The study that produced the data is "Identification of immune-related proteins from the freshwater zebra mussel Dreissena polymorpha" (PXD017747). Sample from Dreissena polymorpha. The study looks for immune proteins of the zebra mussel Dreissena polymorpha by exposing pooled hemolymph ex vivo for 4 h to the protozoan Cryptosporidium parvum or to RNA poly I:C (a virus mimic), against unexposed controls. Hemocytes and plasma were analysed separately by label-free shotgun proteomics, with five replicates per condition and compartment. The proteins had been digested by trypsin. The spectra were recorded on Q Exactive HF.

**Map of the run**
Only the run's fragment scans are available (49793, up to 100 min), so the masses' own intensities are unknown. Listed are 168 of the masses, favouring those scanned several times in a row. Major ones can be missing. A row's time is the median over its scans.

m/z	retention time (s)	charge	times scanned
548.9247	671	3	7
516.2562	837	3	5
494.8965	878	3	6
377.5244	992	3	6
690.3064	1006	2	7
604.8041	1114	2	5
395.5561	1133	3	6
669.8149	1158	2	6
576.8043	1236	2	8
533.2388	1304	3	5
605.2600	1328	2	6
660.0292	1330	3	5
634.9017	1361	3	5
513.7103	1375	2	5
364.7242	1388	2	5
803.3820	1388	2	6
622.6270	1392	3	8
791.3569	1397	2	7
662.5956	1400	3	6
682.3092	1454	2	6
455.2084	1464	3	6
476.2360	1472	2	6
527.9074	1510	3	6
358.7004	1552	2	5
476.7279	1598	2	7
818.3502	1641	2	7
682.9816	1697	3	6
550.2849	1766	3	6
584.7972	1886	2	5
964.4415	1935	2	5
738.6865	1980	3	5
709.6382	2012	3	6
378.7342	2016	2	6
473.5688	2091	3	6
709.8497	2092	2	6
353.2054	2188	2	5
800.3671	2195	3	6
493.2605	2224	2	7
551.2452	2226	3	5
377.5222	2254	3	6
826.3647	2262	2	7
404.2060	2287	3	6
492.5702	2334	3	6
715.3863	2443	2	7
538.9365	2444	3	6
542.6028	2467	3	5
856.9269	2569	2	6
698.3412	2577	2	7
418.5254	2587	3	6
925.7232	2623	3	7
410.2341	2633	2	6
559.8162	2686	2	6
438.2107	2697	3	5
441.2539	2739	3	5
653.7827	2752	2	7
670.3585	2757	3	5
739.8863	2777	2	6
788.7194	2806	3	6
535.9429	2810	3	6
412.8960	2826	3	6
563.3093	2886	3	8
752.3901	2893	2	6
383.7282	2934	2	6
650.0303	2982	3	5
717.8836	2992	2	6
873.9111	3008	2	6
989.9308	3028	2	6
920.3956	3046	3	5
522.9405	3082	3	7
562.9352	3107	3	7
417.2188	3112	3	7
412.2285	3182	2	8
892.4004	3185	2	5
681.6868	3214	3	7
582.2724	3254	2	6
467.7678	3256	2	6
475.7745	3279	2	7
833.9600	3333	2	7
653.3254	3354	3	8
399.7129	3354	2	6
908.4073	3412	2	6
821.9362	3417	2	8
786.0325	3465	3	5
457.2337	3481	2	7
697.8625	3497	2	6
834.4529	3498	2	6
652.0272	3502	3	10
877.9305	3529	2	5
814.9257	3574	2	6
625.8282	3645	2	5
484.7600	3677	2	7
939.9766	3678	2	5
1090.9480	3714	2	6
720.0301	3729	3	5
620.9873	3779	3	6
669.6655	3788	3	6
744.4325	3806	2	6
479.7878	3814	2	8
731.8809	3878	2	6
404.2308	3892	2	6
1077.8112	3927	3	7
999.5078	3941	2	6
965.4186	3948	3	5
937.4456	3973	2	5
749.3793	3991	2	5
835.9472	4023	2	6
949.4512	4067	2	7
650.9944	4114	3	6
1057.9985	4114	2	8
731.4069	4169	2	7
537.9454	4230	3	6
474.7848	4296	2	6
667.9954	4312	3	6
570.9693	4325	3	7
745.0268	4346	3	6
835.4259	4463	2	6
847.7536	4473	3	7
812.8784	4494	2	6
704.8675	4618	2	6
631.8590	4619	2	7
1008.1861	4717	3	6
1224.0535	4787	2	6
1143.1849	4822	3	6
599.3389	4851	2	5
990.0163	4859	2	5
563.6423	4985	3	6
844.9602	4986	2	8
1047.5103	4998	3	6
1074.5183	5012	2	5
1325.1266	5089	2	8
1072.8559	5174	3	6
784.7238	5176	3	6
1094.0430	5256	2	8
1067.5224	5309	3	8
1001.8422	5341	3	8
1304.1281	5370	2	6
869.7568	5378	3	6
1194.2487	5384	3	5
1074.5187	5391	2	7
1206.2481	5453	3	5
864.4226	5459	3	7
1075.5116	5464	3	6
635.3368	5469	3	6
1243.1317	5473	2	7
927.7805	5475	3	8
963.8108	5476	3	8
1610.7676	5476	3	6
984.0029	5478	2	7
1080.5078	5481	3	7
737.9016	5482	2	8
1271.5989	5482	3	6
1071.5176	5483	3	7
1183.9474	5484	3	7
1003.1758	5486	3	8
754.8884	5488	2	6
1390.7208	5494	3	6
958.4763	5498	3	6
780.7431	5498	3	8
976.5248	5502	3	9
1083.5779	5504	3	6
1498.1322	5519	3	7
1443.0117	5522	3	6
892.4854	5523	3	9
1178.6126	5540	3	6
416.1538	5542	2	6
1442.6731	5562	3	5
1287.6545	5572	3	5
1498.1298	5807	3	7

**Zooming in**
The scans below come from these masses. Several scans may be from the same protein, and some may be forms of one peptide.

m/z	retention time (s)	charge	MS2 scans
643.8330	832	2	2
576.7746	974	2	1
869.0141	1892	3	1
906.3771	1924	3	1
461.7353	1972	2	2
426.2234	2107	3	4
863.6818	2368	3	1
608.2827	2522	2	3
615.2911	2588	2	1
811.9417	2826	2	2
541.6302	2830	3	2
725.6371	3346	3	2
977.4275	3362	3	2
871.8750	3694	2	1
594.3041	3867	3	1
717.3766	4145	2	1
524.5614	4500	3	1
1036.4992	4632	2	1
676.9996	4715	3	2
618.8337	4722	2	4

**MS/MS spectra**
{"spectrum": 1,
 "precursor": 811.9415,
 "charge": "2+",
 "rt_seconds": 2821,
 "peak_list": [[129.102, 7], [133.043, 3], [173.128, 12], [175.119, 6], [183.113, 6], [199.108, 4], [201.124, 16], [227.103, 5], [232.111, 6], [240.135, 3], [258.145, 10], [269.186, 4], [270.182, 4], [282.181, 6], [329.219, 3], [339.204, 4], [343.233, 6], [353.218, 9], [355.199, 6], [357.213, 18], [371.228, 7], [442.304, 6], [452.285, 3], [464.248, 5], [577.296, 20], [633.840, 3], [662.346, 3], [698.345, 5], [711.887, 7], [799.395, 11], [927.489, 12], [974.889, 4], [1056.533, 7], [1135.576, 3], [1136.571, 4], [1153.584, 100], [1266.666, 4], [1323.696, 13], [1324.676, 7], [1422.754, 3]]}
Putative peptide: VTVGLPEKTFSSTTR (confidence 99%)
From: Reelin (DPMN_131701, A0A9D4FR46)
Peaks accounted for: 175.119 = y1 | 464.248 = y4 | 698.345 = y6 | 799.395 = y7 | 927.489 = y8 | 1056.533 = y9 | 1153.584 = y10 | 577.296 = y10^2+ | 1266.666 = y11 | 633.840 = y11^2+ | 1323.696 = y12 | 662.346 = y12^2+ | 1422.754 = y13 | 711.887 = y13^2+ | 201.124 = b2 | 357.213 = b4 | 1135.576 = y10-18 | 1136.571 = y10-17 | 183.113 = b2-18 | 282.181 = b3-18 | 339.204 = b4-18 | 452.285 = b5-18 | 173.128 = a2 | 329.219 = a4 | 199.108 = int PE-28 | 227.103 = int PE | 240.135 = int EK-18 | 258.145 = int EK | 270.182 = int VGL | 355.199 = int PEK | 371.228 = int TVGL

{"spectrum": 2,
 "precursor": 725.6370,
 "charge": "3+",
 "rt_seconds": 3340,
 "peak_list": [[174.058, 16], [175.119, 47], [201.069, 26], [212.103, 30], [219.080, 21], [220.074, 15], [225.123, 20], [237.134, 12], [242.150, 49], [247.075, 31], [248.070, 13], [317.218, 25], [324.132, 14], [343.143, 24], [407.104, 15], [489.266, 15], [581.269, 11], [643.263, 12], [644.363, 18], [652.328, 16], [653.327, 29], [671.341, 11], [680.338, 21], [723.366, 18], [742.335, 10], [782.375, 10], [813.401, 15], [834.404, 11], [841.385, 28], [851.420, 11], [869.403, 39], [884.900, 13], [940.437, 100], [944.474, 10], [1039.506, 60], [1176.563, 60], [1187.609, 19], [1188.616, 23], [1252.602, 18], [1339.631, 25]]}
Putative peptide: MDC(+57.02)SPNMYHVASEYTVDR (confidence 99%)
From: Reelin (DPMN_131701, A0A9D4FR46)
Peaks accounted for: 175.119 = y1 | 653.327 = y5 | 782.375 = y6 | 869.403 = y7 | 940.437 = y8 | 1039.506 = y9 | 1176.563 = y10 | 1339.631 = y11 | 841.385 = y14^2+ | 884.900 = y15^2+ | 247.075 = b2 | 407.104 = b3 | 219.080 = a2 | 212.103 = int PN | 220.074 = int C(+57.02)S-28 | 237.134 = int HV | 248.070 = int C(+57.02)S | 343.143 = int PNM | 643.263 = int PNMYH | 742.335 = int PNMYHV
Further peaks fit a co-eluting peptide: IQVGTVHADPGM(+15.99)VQAYGDGLK [z=3] - 242.150 = b2 | 317.218 = y3 | 489.266 = y5 | 652.328 = y6 | 723.366 = y7 | 851.420 = y8

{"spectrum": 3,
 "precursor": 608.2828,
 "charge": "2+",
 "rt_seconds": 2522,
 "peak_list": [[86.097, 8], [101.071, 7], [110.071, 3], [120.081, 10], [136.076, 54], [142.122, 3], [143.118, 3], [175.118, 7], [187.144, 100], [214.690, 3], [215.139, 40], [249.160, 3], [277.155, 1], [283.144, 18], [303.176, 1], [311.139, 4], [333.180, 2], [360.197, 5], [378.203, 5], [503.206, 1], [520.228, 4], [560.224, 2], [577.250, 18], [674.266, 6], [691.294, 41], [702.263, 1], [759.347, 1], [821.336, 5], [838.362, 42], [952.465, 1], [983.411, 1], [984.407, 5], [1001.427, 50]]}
Putative peptide: TLYFNGC(+57.02)GQR (confidence 99%)
From: Reelin (DPMN_131701, A0A9D4FR46)
Peaks accounted for: 175.118 = y1 | 303.176 = y2 | 360.197 = y3 | 520.228 = y4 | 577.250 = y5 | 691.294 = y6 | 838.362 = y7 | 1001.427 = y8 | 215.139 = b2 | 378.203 = b3 | 503.206 = y4-17 | 560.224 = y5-17 | 674.266 = y6-17 | 821.336 = y7-17 | 984.407 = y8-17 | 187.144 = a2 | 249.160 = int LY-28 | 277.155 = int LY | 283.144 = int YF-28 | 311.139 = int YF | 86.097 = Imm-L/I | 101.071 = Imm-Q | 120.081 = Imm-F | 136.076 = Imm-Y

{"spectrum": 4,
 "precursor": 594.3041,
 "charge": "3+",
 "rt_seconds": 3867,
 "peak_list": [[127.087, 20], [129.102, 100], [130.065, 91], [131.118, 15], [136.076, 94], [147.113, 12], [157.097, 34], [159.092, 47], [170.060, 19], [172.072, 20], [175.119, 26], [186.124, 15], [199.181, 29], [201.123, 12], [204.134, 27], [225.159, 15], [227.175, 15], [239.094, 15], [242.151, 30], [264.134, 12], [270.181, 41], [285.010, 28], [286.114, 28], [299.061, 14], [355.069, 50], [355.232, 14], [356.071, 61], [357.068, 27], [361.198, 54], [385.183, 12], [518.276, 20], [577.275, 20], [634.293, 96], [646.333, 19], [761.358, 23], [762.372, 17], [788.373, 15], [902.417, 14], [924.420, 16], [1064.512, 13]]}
Putative peptide: GVLLQYSTNK(+43.01)GSEWR (confidence 85%) / anything else (confidence 15%)
From: Reelin (DPMN_131701, A0A9D4FR46)
Peaks accounted for: 175.119 = y1 | 361.198 = y2 | 577.275 = y4 | 634.293 = y5 | 157.097 = b2 | 270.181 = b3 | 646.333 = b12^2+ | 788.373 = y6-17 | 902.417 = y7-17 | 129.102 = a2 | 199.181 = int LL-28 | 227.175 = int LL | 242.151 = int LQ | 355.232 = int LLQ | 136.076 = Imm-Y | 159.092 = Imm-W

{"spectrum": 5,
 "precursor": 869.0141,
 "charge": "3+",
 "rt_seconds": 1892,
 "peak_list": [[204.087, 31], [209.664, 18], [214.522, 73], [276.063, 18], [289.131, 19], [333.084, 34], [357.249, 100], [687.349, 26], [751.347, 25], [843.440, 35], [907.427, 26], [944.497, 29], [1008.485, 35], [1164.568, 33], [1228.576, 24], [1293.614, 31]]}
Putative peptide: GDC(+57.02)KGGTC(+57.02)HC(+57.02)DEGYTGVSC(+57.02)M(+15.99)PLK (confidence 90%)
From: Reelin (DPMN_131701, A0A9D4FR46)
Peaks accounted for: 357.249 = y3 | 751.347 = y6 | 907.427 = y8 | 1008.485 = y9 | 1228.576 = y11 | 333.084 = b3 | 687.349 = y6-64 | 843.440 = y8-64 | 1164.568 = y11-64 | 1293.614 = y12-64 | 276.063 = int DC(+57.02) | 289.131 = int C(+57.02)K

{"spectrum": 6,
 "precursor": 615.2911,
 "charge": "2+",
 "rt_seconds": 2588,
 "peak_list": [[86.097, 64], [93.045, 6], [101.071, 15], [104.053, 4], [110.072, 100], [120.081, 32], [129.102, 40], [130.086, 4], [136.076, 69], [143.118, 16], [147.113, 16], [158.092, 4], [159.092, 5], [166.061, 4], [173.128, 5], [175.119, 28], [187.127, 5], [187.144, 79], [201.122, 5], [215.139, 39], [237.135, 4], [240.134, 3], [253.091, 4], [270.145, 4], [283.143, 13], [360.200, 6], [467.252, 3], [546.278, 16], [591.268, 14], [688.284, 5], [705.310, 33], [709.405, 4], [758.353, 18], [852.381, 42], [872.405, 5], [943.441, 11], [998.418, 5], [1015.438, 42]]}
Against scan 3, the neutral mass is about 14.02 Da heavier. The peaks in common include scan 3's b2, y1 and y3. Moved by the same mass: that scan's y5 to 591.268, y6 to 705.310, y7 to 852.381, y8 to 1015.438.
Putative peptide: TLYFNGC(+71.04)GQR (confidence 75%) / anything else (confidence 25%)
From: Reelin (DPMN_131701, A0A9D4FR46), if the peptide is right
Peaks accounted for: 175.119 = y1 | 360.200 = y3 | 591.268 = y5 | 705.310 = y6 | 852.381 = y7 | 1015.438 = y8 | 215.139 = b2 | 158.092 = y1-17 | 688.284 = y6-17 | 998.418 = y8-17 | 187.144 = a2 | 86.097 = Imm-L/I | 101.071 = Imm-Q | 120.081 = Imm-F | 136.076 = Imm-Y

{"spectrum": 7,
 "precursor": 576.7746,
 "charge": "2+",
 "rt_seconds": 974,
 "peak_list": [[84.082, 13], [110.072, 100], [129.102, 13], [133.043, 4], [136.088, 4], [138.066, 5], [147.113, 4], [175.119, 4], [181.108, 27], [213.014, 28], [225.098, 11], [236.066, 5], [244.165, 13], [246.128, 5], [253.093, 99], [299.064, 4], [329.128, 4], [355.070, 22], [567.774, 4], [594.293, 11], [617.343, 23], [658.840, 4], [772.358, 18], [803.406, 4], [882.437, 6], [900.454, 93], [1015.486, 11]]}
Putative peptide: HDPADHLTPK and a sodium ion in place of a proton (+21.982 Da), position not fixed by the fragments (confidence 90%)
From: Reelin (DPMN_131701, A0A9D4FR46)
Peaks accounted for: 147.113 = y1 | 244.165 = y2 | 803.406 = y7 | 900.454 = y8 | 1015.486 = y9 | 253.093 = b2 | 129.102 = y1-18 | 882.437 = y8-18 | 225.098 = a2 | 567.774 = precursor-18^2+ | 84.082 = Imm-K-17 | 110.072 = Imm-H

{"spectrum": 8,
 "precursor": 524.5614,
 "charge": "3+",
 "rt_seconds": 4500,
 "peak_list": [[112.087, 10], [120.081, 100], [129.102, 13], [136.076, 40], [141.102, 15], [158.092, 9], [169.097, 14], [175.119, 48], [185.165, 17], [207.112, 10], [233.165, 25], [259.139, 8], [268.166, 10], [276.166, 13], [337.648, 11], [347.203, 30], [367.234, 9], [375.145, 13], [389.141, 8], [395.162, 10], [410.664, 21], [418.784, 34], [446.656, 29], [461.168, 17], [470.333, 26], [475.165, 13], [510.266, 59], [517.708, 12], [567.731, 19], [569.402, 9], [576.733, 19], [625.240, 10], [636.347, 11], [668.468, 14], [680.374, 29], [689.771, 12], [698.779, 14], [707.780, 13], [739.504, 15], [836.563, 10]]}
Putative peptide: IFDSFEDGIYATR + a calcium ion in place of two protons (+37.947 Da) (site open) (confidence 40%) / anything else (confidence 60%)
From: Reelin (DPMN_131701, A0A9D4FR46), if the peptide is right
Peaks accounted for: 175.119 = y1 | 276.166 = y2 | 347.203 = y3 | 510.266 = y4 | 680.374 = y6 | 158.092 = y1-17 | 259.139 = y2-17 | 233.165 = a2 | 112.087 = Imm-R-17 | 120.081 = Imm-F | 136.076 = Imm-Y

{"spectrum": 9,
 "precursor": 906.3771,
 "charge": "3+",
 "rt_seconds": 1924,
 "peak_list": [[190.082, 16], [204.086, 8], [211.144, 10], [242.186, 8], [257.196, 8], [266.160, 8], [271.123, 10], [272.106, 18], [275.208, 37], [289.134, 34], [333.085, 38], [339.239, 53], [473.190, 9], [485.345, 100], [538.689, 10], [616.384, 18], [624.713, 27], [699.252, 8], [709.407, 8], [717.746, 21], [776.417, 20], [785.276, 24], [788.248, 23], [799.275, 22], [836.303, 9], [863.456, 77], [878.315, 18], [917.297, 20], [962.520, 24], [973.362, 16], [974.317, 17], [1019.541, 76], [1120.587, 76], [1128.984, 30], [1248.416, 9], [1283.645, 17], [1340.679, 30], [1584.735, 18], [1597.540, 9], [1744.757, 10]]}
Against scan 5, this peptide measures about 112.09 Da heavier. Shared peaks include scan 5's b3. Shifted by that mass: scan 5's y6 to 863.456 (y7 here), y9 to 1120.587 (y10 here), y11 to 1340.679 (y12 here).
Putative peptide: GDC(+57.02)KGGTC(+57.02)HC(+57.02)DEGYTGVSC(+57.02)MPLKK (confidence 99%)
From: Reelin (DPMN_131701, A0A9D4FR46)
Peaks accounted for: 275.208 = y2 | 485.345 = y4 | 616.384 = y5 | 776.417 = y6 | 863.456 = y7 | 962.520 = y8 | 1019.541 = y9 | 1120.587 = y10 | 1283.645 = y11 | 1340.679 = y12 | 1584.735 = y14 | 1744.757 = y15 | 1128.984 = y20^2+ | 333.085 = b3 | 836.303 = b8 | 973.362 = b9 | 1248.416 = b11 | 624.713 = b11^2+ | 717.746 = b13^2+ | 1597.540 = b14 | 799.275 = b14^2+ | 878.315 = b16^2+ | 257.196 = y2-18 | 211.144 = int PL | 242.186 = int LK | 289.134 = int C(+57.02)K | 339.239 = int PLK

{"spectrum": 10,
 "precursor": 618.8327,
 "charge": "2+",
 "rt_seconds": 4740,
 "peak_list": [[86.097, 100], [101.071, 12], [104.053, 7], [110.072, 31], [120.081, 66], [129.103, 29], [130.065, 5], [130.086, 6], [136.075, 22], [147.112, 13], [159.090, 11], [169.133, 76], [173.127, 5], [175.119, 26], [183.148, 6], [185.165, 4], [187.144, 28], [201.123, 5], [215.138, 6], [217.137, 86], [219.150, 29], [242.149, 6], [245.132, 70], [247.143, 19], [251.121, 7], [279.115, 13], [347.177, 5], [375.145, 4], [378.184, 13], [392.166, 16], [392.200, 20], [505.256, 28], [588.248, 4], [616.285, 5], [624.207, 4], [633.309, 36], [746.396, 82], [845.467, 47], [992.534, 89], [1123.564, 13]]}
Putative peptide: IMFVLQIGC(+57.02)R (confidence 99%)
From: Reelin (DPMN_131701, A0A9D4FR46)
Peaks accounted for: 175.119 = y1 | 392.166 = y3 | 505.256 = y4 | 633.309 = y5 | 746.396 = y6 | 845.467 = y7 | 992.534 = y8 | 1123.564 = y9 | 245.132 = b2 | 392.200 = b3 | 375.145 = y3-17 | 616.285 = y5-17 | 217.137 = a2 | 219.150 = int FV-28 | 242.149 = int LQ | 247.143 = int FV | 251.121 = int MF-28 | 279.115 = int MF | 378.184 = int MFV | 86.097 = Imm-L/I | 101.071 = Imm-Q | 104.053 = Imm-M | 120.081 = Imm-F

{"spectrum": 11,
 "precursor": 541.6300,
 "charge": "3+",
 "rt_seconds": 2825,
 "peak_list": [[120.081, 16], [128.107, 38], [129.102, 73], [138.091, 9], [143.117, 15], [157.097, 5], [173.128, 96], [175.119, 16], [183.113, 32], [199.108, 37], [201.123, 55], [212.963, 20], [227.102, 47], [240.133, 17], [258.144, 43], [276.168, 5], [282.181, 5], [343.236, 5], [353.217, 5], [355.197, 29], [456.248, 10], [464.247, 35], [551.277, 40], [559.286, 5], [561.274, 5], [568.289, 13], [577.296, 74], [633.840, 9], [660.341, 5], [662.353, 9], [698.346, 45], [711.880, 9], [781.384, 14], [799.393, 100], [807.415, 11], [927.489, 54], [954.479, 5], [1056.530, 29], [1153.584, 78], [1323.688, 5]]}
Same neutral mass as scan 1, in a different charge state and at about the same time. Recurring here: that scan's y8, y9, y10, y10^2+, y11^2+, y12, y12^2+ and y13^2+.
Putative peptide: VTVGLPEKTFSSTTR (confidence 99%)
From: Reelin (DPMN_131701, A0A9D4FR46)
Peaks accounted for: 175.119 = y1 | 276.168 = y2 | 464.247 = y4 | 551.277 = y5 | 698.346 = y6 | 799.393 = y7 | 927.489 = y8 | 1056.530 = y9 | 1153.584 = y10 | 577.296 = y10^2+ | 633.840 = y11^2+ | 1323.688 = y12 | 662.353 = y12^2+ | 711.880 = y13^2+ | 201.123 = b2 | 781.384 = y7-18 | 568.289 = y10-18^2+ | 183.113 = b2-18 | 282.181 = b3-18 | 173.128 = a2 | 129.102 = int VG-28 | 157.097 = int VG | 199.108 = int PE-28 | 227.102 = int PE | 240.133 = int EK-18 | 258.144 = int EK | 355.197 = int PEK | 456.248 = int PEKT | 120.081 = Imm-F

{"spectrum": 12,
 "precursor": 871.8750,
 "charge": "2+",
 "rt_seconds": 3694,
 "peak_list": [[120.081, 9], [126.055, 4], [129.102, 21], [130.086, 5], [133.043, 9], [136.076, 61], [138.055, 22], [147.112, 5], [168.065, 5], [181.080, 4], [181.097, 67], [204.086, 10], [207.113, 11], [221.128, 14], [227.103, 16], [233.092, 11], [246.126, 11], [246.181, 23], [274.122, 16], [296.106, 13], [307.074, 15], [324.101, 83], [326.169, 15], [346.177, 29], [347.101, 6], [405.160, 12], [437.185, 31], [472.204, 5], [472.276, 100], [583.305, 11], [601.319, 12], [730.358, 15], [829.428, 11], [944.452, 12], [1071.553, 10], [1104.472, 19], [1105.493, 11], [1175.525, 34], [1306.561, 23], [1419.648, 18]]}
Putative peptide: YC(+57.02)LMAC(+57.02)DVEEPEVK (confidence 99%)
From: Ras GTPase-activating-like protein IQGAP1 (DPMN_106592, A0A9D4K591)
Peaks accounted for: 147.112 = y1 | 246.181 = y2 | 472.276 = y4 | 601.319 = y5 | 730.358 = y6 | 829.428 = y7 | 944.452 = y8 | 1175.525 = y10 | 1306.561 = y11 | 1419.648 = y12 | 324.101 = b2 | 437.185 = b3 | 129.102 = y1-18 | 130.086 = y1-17 | 583.305 = y5-18 | 296.106 = a2 | 227.103 = int EP | 246.126 = int C(+57.02)L-28 | 274.122 = int C(+57.02)L | 326.169 = int PEV | 347.101 = int AC(+57.02)D | 405.160 = int C(+57.02)LM | 133.043 = Imm-C(cam) | 136.076 = Imm-Y

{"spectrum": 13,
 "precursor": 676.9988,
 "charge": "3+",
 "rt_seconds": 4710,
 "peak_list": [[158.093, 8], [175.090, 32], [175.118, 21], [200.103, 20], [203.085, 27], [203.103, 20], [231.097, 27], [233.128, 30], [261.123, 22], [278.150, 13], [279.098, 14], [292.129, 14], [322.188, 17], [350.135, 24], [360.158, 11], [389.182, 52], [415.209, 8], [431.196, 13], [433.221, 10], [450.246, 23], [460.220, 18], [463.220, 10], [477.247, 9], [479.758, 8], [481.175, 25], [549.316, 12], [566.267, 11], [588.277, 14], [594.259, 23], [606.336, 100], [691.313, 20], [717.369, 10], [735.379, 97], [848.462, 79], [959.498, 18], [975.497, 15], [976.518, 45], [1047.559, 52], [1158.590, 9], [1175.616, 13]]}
Putative peptide: MAYDLPYQAQLEGVQFR (confidence 99%)
From: Reelin (DPMN_131701, A0A9D4FR46)
Peaks accounted for: 175.118 = y1 | 322.188 = y2 | 450.246 = y3 | 549.316 = y4 | 606.336 = y5 | 735.379 = y6 | 848.462 = y7 | 976.518 = y8 | 1047.559 = y9 | 1175.616 = y10 | 203.085 = b2 | 481.175 = b4 | 594.259 = b5 | 691.313 = b6 | 158.093 = y1-17 | 433.221 = y3-17 | 717.369 = y6-18 | 959.498 = y8-17 | 479.758 = y8-18^2+ | 1158.590 = y10-17 | 175.090 = a2 | 566.267 = a5 | 200.103 = int QA | 233.128 = int PY-28 | 261.123 = int PY | 279.098 = int YD | 292.129 = int YQ | 350.135 = int AYD | 389.182 = int PYQ | 460.220 = int PYQA | 463.220 = int AYDL | 588.277 = int PYQAQ

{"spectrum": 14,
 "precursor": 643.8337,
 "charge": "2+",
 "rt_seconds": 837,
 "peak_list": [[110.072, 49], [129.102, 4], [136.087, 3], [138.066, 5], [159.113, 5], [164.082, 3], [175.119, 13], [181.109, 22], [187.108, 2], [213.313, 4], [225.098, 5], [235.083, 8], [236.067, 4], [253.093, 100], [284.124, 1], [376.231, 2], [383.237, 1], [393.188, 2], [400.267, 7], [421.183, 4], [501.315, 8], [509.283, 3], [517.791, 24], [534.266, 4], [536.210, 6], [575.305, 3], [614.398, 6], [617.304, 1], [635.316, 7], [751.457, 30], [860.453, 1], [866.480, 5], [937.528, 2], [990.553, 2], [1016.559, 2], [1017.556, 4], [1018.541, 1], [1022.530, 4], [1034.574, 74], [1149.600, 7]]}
Compared with scan 7, this peptide measures about 134.12 Da heavier. Recurring here: scan 7's b2. Moved by the same mass: scan 7's y7 to 937.528 (y8 here), y8 to 1034.574 (y9 here), y9 to 1149.600 (y10 here).
Putative peptide: HDPADHLTPKR (confidence 99%)
From: Reelin (DPMN_131701, A0A9D4FR46)
Peaks accounted for: 175.119 = y1 | 400.267 = y3 | 501.315 = y4 | 614.398 = y5 | 751.457 = y6 | 376.231 = y6^2+ | 866.480 = y7 | 937.528 = y8 | 1034.574 = y9 | 517.791 = y9^2+ | 1149.600 = y10 | 575.305 = y10^2+ | 253.093 = b2 | 421.183 = b4 | 536.210 = b5 | 383.237 = y3-17 | 1016.559 = y9-18 | 1017.556 = y9-17 | 235.083 = b2-18 | 225.098 = a2 | 393.188 = a4 | 635.316 = precursor-17^2+ | 284.124 = int DPA | 534.266 = int PADHL | 110.072 = Imm-H

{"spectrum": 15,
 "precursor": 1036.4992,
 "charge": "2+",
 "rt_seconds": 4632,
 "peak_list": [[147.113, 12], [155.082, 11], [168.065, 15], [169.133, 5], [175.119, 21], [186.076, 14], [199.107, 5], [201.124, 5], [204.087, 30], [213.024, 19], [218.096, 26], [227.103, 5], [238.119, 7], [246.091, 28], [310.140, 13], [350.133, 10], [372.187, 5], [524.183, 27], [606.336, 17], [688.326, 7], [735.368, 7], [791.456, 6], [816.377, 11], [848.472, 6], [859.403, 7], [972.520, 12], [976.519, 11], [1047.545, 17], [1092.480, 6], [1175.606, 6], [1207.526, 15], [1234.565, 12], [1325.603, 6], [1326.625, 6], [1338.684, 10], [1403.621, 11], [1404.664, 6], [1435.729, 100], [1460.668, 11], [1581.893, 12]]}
Relative to scan 13, this peptide measures about 43.01 Da heavier. Shared peaks include that scan's y1, y5, y6, y7, y8, y9 and y10. Shifted by that mass: that scan's b2 to 246.091, b4 to 524.183.
Putative peptide: (+43.01)-MAYDLPYQAQLEGVQFR (confidence 85%) / anything else (confidence 15%)
From: Reelin (DPMN_131701, A0A9D4FR46)
Peaks accounted for: 175.119 = y1 | 606.336 = y5 | 735.368 = y6 | 848.472 = y7 | 976.519 = y8 | 1047.545 = y9 | 1175.606 = y10 | 1338.684 = y11 | 1435.729 = y12 | 246.091 = b2 | 524.183 = b4 | 1207.526 = b10-17 | 218.096 = a2 | 350.133 = int AYD

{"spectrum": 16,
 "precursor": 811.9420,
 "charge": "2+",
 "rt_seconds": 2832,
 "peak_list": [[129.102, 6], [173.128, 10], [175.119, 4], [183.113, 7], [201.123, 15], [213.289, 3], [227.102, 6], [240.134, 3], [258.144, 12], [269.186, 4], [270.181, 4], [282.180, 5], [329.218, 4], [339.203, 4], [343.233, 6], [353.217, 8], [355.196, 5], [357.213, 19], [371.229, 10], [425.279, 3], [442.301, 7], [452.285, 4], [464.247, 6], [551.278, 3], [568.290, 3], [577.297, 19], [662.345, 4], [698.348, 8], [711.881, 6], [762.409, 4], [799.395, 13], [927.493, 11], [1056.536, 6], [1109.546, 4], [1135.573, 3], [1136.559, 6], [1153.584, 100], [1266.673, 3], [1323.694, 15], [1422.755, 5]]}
Same precursor as scan 1 and at about the same time. Recurring here: that scan's y9, y10, y10^2+, y11, y12, y12^2+, y13 and y13^2+.
Putative peptide: VTVGLPEKTFSSTTR (confidence 99%)
From: Reelin (DPMN_131701, A0A9D4FR46)
Peaks accounted for: 175.119 = y1 | 464.247 = y4 | 551.278 = y5 | 698.348 = y6 | 799.395 = y7 | 927.493 = y8 | 1056.536 = y9 | 1153.584 = y10 | 577.297 = y10^2+ | 1266.673 = y11 | 1323.694 = y12 | 662.345 = y12^2+ | 1422.755 = y13 | 711.881 = y13^2+ | 762.409 = y14^2+ | 201.123 = b2 | 357.213 = b4 | 1135.573 = y10-18 | 1136.559 = y10-17 | 568.290 = y10-18^2+ | 183.113 = b2-18 | 282.180 = b3-18 | 339.203 = b4-18 | 452.285 = b5-18 | 173.128 = a2 | 329.218 = a4 | 227.102 = int PE | 240.134 = int EK-18 | 258.144 = int EK | 270.181 = int VGL | 355.196 = int PEK | 371.229 = int TVGL

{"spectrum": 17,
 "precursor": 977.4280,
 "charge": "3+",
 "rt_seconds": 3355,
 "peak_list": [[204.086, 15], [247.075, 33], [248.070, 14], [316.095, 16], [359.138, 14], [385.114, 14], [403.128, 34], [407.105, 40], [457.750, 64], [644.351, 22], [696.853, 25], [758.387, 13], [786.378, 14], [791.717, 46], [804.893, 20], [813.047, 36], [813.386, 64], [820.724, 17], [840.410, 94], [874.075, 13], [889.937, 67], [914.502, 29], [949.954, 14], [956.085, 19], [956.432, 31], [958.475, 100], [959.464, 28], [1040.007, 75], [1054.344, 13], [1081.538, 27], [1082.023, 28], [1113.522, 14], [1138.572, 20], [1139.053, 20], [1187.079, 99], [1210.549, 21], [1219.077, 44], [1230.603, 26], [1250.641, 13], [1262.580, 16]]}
Against scan 2, the neutral mass is about 755.37 Da heavier. Recurring here: that scan's b2 and b3. Moved by the same mass, divided by the ion's charge: scan 2's y14^2+ to 1219.077 (y20^2+ here), y15^2+ to 1262.580 (y21^2+ here).
Putative peptide: MDC(+57.02)SPNM(+15.99)YHVASEYTVDRNPVWSR (confidence 99%)
From: Reelin (DPMN_131701, A0A9D4FR46)
Peaks accounted for: 644.351 = y5 | 758.387 = y6 | 914.502 = y7 | 457.750 = y7^2+ | 696.853 = y11^2+ | 804.893 = y13^2+ | 840.410 = y14^2+ | 889.937 = y15^2+ | 958.475 = y16^2+ | 1040.007 = y17^2+ | 1113.522 = y18^2+ | 1219.077 = y20^2+ | 1262.580 = y21^2+ | 247.075 = b2 | 407.105 = b3 | 949.954 = y16-17^2+ | 1187.079 = y20-64^2+ | 1210.549 = y20-17^2+ | 248.070 = int C(+57.02)S | 359.138 = int PNM(+15.99)

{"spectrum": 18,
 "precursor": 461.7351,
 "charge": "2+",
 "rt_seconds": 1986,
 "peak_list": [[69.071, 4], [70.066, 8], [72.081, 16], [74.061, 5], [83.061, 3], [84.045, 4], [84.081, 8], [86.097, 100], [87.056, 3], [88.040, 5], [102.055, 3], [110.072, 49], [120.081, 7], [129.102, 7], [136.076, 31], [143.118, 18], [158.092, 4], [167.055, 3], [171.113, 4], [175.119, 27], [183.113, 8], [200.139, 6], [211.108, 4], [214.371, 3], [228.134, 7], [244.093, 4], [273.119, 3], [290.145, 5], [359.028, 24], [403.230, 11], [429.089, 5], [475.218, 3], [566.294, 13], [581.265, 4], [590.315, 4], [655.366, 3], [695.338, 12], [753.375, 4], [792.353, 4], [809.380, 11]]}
Putative peptide: INEYIDR (confidence 99%)
From: Ras GTPase-activating-like protein IQGAP1 (DPMN_106592, A0A9D4K591)
Peaks accounted for: 175.119 = y1 | 290.145 = y2 | 403.230 = y3 | 566.294 = y4 | 695.338 = y5 | 809.380 = y6 | 228.134 = b2 | 158.092 = y1-17 | 273.119 = y2-17 | 792.353 = y6-17 | 211.108 = b2-17 | 200.139 = a2 | 244.093 = int NE | 84.045 = Imm-E-18 | 86.097 = Imm-L/I | 87.056 = Imm-N | 88.040 = Imm-D | 102.055 = Imm-E | 136.076 = Imm-Y

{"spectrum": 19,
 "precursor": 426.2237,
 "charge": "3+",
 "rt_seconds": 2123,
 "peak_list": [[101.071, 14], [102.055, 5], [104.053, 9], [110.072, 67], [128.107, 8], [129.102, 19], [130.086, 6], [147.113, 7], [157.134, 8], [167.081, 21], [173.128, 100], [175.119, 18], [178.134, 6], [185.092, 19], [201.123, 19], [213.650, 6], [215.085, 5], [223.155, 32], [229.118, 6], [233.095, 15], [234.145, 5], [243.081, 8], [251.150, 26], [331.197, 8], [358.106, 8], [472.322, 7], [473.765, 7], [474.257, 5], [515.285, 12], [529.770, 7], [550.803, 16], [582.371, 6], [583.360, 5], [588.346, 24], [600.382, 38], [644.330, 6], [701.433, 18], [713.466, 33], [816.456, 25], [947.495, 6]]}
Putative peptide: TVEMDLTRPSK (confidence 99%)
From: Reelin (DPMN_131701, A0A9D4FR46)
Peaks accounted for: 147.113 = y1 | 234.145 = y2 | 331.197 = y3 | 588.346 = y5 | 701.433 = y6 | 816.456 = y7 | 947.495 = y8 | 474.257 = y8^2+ | 201.123 = b2 | 129.102 = y1-18 | 130.086 = y1-17 | 529.770 = y9-18^2+ | 173.128 = a2 | 102.055 = Imm-E | 104.053 = Imm-M

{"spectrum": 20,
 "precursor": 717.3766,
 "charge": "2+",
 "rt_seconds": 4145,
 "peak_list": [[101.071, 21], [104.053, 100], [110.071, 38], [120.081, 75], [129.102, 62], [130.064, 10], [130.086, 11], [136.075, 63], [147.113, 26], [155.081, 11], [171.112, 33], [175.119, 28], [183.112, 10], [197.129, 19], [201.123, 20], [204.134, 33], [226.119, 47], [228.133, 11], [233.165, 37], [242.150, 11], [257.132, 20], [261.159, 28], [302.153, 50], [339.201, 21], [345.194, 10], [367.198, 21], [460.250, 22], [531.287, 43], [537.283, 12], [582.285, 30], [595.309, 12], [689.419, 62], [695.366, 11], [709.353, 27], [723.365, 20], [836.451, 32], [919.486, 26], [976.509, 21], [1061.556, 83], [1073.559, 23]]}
Putative peptide: LGMAPQIQDLYGK (confidence 99%)
From: Ras GTPase-activating-like protein IQGAP1 (DPMN_106592, A0A9D4K591)
Peaks accounted for: 147.113 = y1 | 204.134 = y2 | 367.198 = y3 | 595.309 = y5 | 723.365 = y6 | 836.451 = y7 | 1061.556 = y9 | 531.287 = y9^2+ | 171.112 = b2 | 302.153 = b3 | 129.102 = y1-18 | 130.086 = y1-17 | 226.119 = int PQ | 242.150 = int QI | 339.201 = int PQI | 582.285 = int PQIQD | 101.071 = Imm-Q | 104.053 = Imm-M | 136.075 = Imm-Y

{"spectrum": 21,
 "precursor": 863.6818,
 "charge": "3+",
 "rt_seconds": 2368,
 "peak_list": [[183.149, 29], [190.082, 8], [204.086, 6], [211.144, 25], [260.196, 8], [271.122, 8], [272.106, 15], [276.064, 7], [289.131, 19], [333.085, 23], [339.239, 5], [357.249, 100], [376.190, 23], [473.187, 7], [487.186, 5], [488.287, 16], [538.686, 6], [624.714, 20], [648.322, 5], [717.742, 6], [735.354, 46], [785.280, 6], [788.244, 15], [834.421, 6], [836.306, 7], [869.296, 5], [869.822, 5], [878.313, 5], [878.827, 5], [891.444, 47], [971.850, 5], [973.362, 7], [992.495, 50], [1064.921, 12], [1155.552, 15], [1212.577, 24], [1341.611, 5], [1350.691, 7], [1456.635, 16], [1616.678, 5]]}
Against scan 5, the neutral mass is about 16.00 Da lighter. Shared peaks include that scan's b3 and y3. Shifted by that mass: scan 5's y6 to 735.354, y8 to 891.444, y9 to 992.495, y11 to 1212.577.
Putative peptide: GDC(+57.02)KGGTC(+57.02)HC(+57.02)DEGYTGVSC(+57.02)MPLK (confidence 99%)
From: Reelin (DPMN_131701, A0A9D4FR46)
Peaks accounted for: 260.196 = y2 | 357.249 = y3 | 488.287 = y4 | 648.322 = y5 | 735.354 = y6 | 834.421 = y7 | 891.444 = y8 | 992.495 = y9 | 1155.552 = y10 | 1212.577 = y11 | 1341.611 = y12 | 1456.635 = y13 | 1616.678 = y14 | 1064.921 = y19^2+ | 333.085 = b3 | 836.306 = b8 | 973.362 = b9 | 487.186 = b9^2+ | 624.714 = b11^2+ | 717.742 = b13^2+ | 878.313 = b16^2+ | 339.239 = y3-18 | 869.296 = b16-18^2+ | 183.149 = int PL-28 | 211.144 = int PL | 276.064 = int DC(+57.02) | 289.131 = int C(+57.02)K

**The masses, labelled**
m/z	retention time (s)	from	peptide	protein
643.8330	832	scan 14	HDPADHLTPKR	Reelin (A0A9D4FR46)
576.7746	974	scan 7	HDPADHLTPK, carrying a sodium ion in place of a proton (+21.982 Da) at an undetermined site	Reelin (A0A9D4FR46)
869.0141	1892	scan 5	GDC(+57.02)KGGTC(+57.02)HC(+57.02)DEGYTGVSC(+57.02)M(+15.99)PLK	Reelin (A0A9D4FR46)
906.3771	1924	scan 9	GDC(+57.02)KGGTC(+57.02)HC(+57.02)DEGYTGVSC(+57.02)MPLKK	Reelin (A0A9D4FR46)
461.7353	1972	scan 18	INEYIDR	Ras GTPase-activating-like protein IQGAP1 (A0A9D4K591)
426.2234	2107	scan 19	TVEMDLTRPSK	Reelin (A0A9D4FR46)
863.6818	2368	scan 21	GDC(+57.02)KGGTC(+57.02)HC(+57.02)DEGYTGVSC(+57.02)MPLK	Reelin (A0A9D4FR46)
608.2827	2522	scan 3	TLYFNGC(+57.02)GQR	Reelin (A0A9D4FR46)
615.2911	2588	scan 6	TLYFNGC(+71.04)GQR (uncertain)	Reelin (A0A9D4FR46), if the peptide is right
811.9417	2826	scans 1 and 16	VTVGLPEKTFSSTTR	Reelin (A0A9D4FR46)
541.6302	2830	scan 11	VTVGLPEKTFSSTTR	Reelin (A0A9D4FR46)
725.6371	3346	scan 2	MDC(+57.02)SPNMYHVASEYTVDR	Reelin (A0A9D4FR46)
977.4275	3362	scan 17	MDC(+57.02)SPNM(+15.99)YHVASEYTVDRNPVWSR	Reelin (A0A9D4FR46)
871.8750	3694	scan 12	YC(+57.02)LMAC(+57.02)DVEEPEVK	Ras GTPase-activating-like protein IQGAP1 (A0A9D4K591)
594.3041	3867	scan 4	GVLLQYSTNK(+43.01)GSEWR	Reelin (A0A9D4FR46)
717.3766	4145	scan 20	LGMAPQIQDLYGK	Ras GTPase-activating-like protein IQGAP1 (A0A9D4K591)
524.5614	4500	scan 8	IFDSFEDGIYATR, carrying a calcium ion in place of two protons (+37.947 Da) at an undetermined site (only a guess)	Reelin (A0A9D4FR46), if the peptide is right
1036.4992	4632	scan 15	(+43.01)-MAYDLPYQAQLEGVQFR	Reelin (A0A9D4FR46)
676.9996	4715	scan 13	MAYDLPYQAQLEGVQFR	Reelin (A0A9D4FR46)
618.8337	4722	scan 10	IMFVLQIGC(+57.02)R	Reelin (A0A9D4FR46)

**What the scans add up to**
- Scans 1, 2, 3, 4, 5, 7, 9, 10, 11, 13, 14, 15, 16, 17, 19 and 21: 12 peptides of Reelin (DPMN_131701, A0A9D4FR46). These scans cover residues 1998-2036, 2070-2093, 2134-2143, 2147-2167, 2185-2199 and 2204-2231 of its 2271 residues. Scans 6 and 8 may belong here too.
- Scans 12, 18 and 20: 3 peptides of Ras GTPase-activating-like protein IQGAP1 (DPMN_106592, A0A9D4K591). These scans cover residues 280-292, 667-673 and 1387-1400 of its 1609 residues.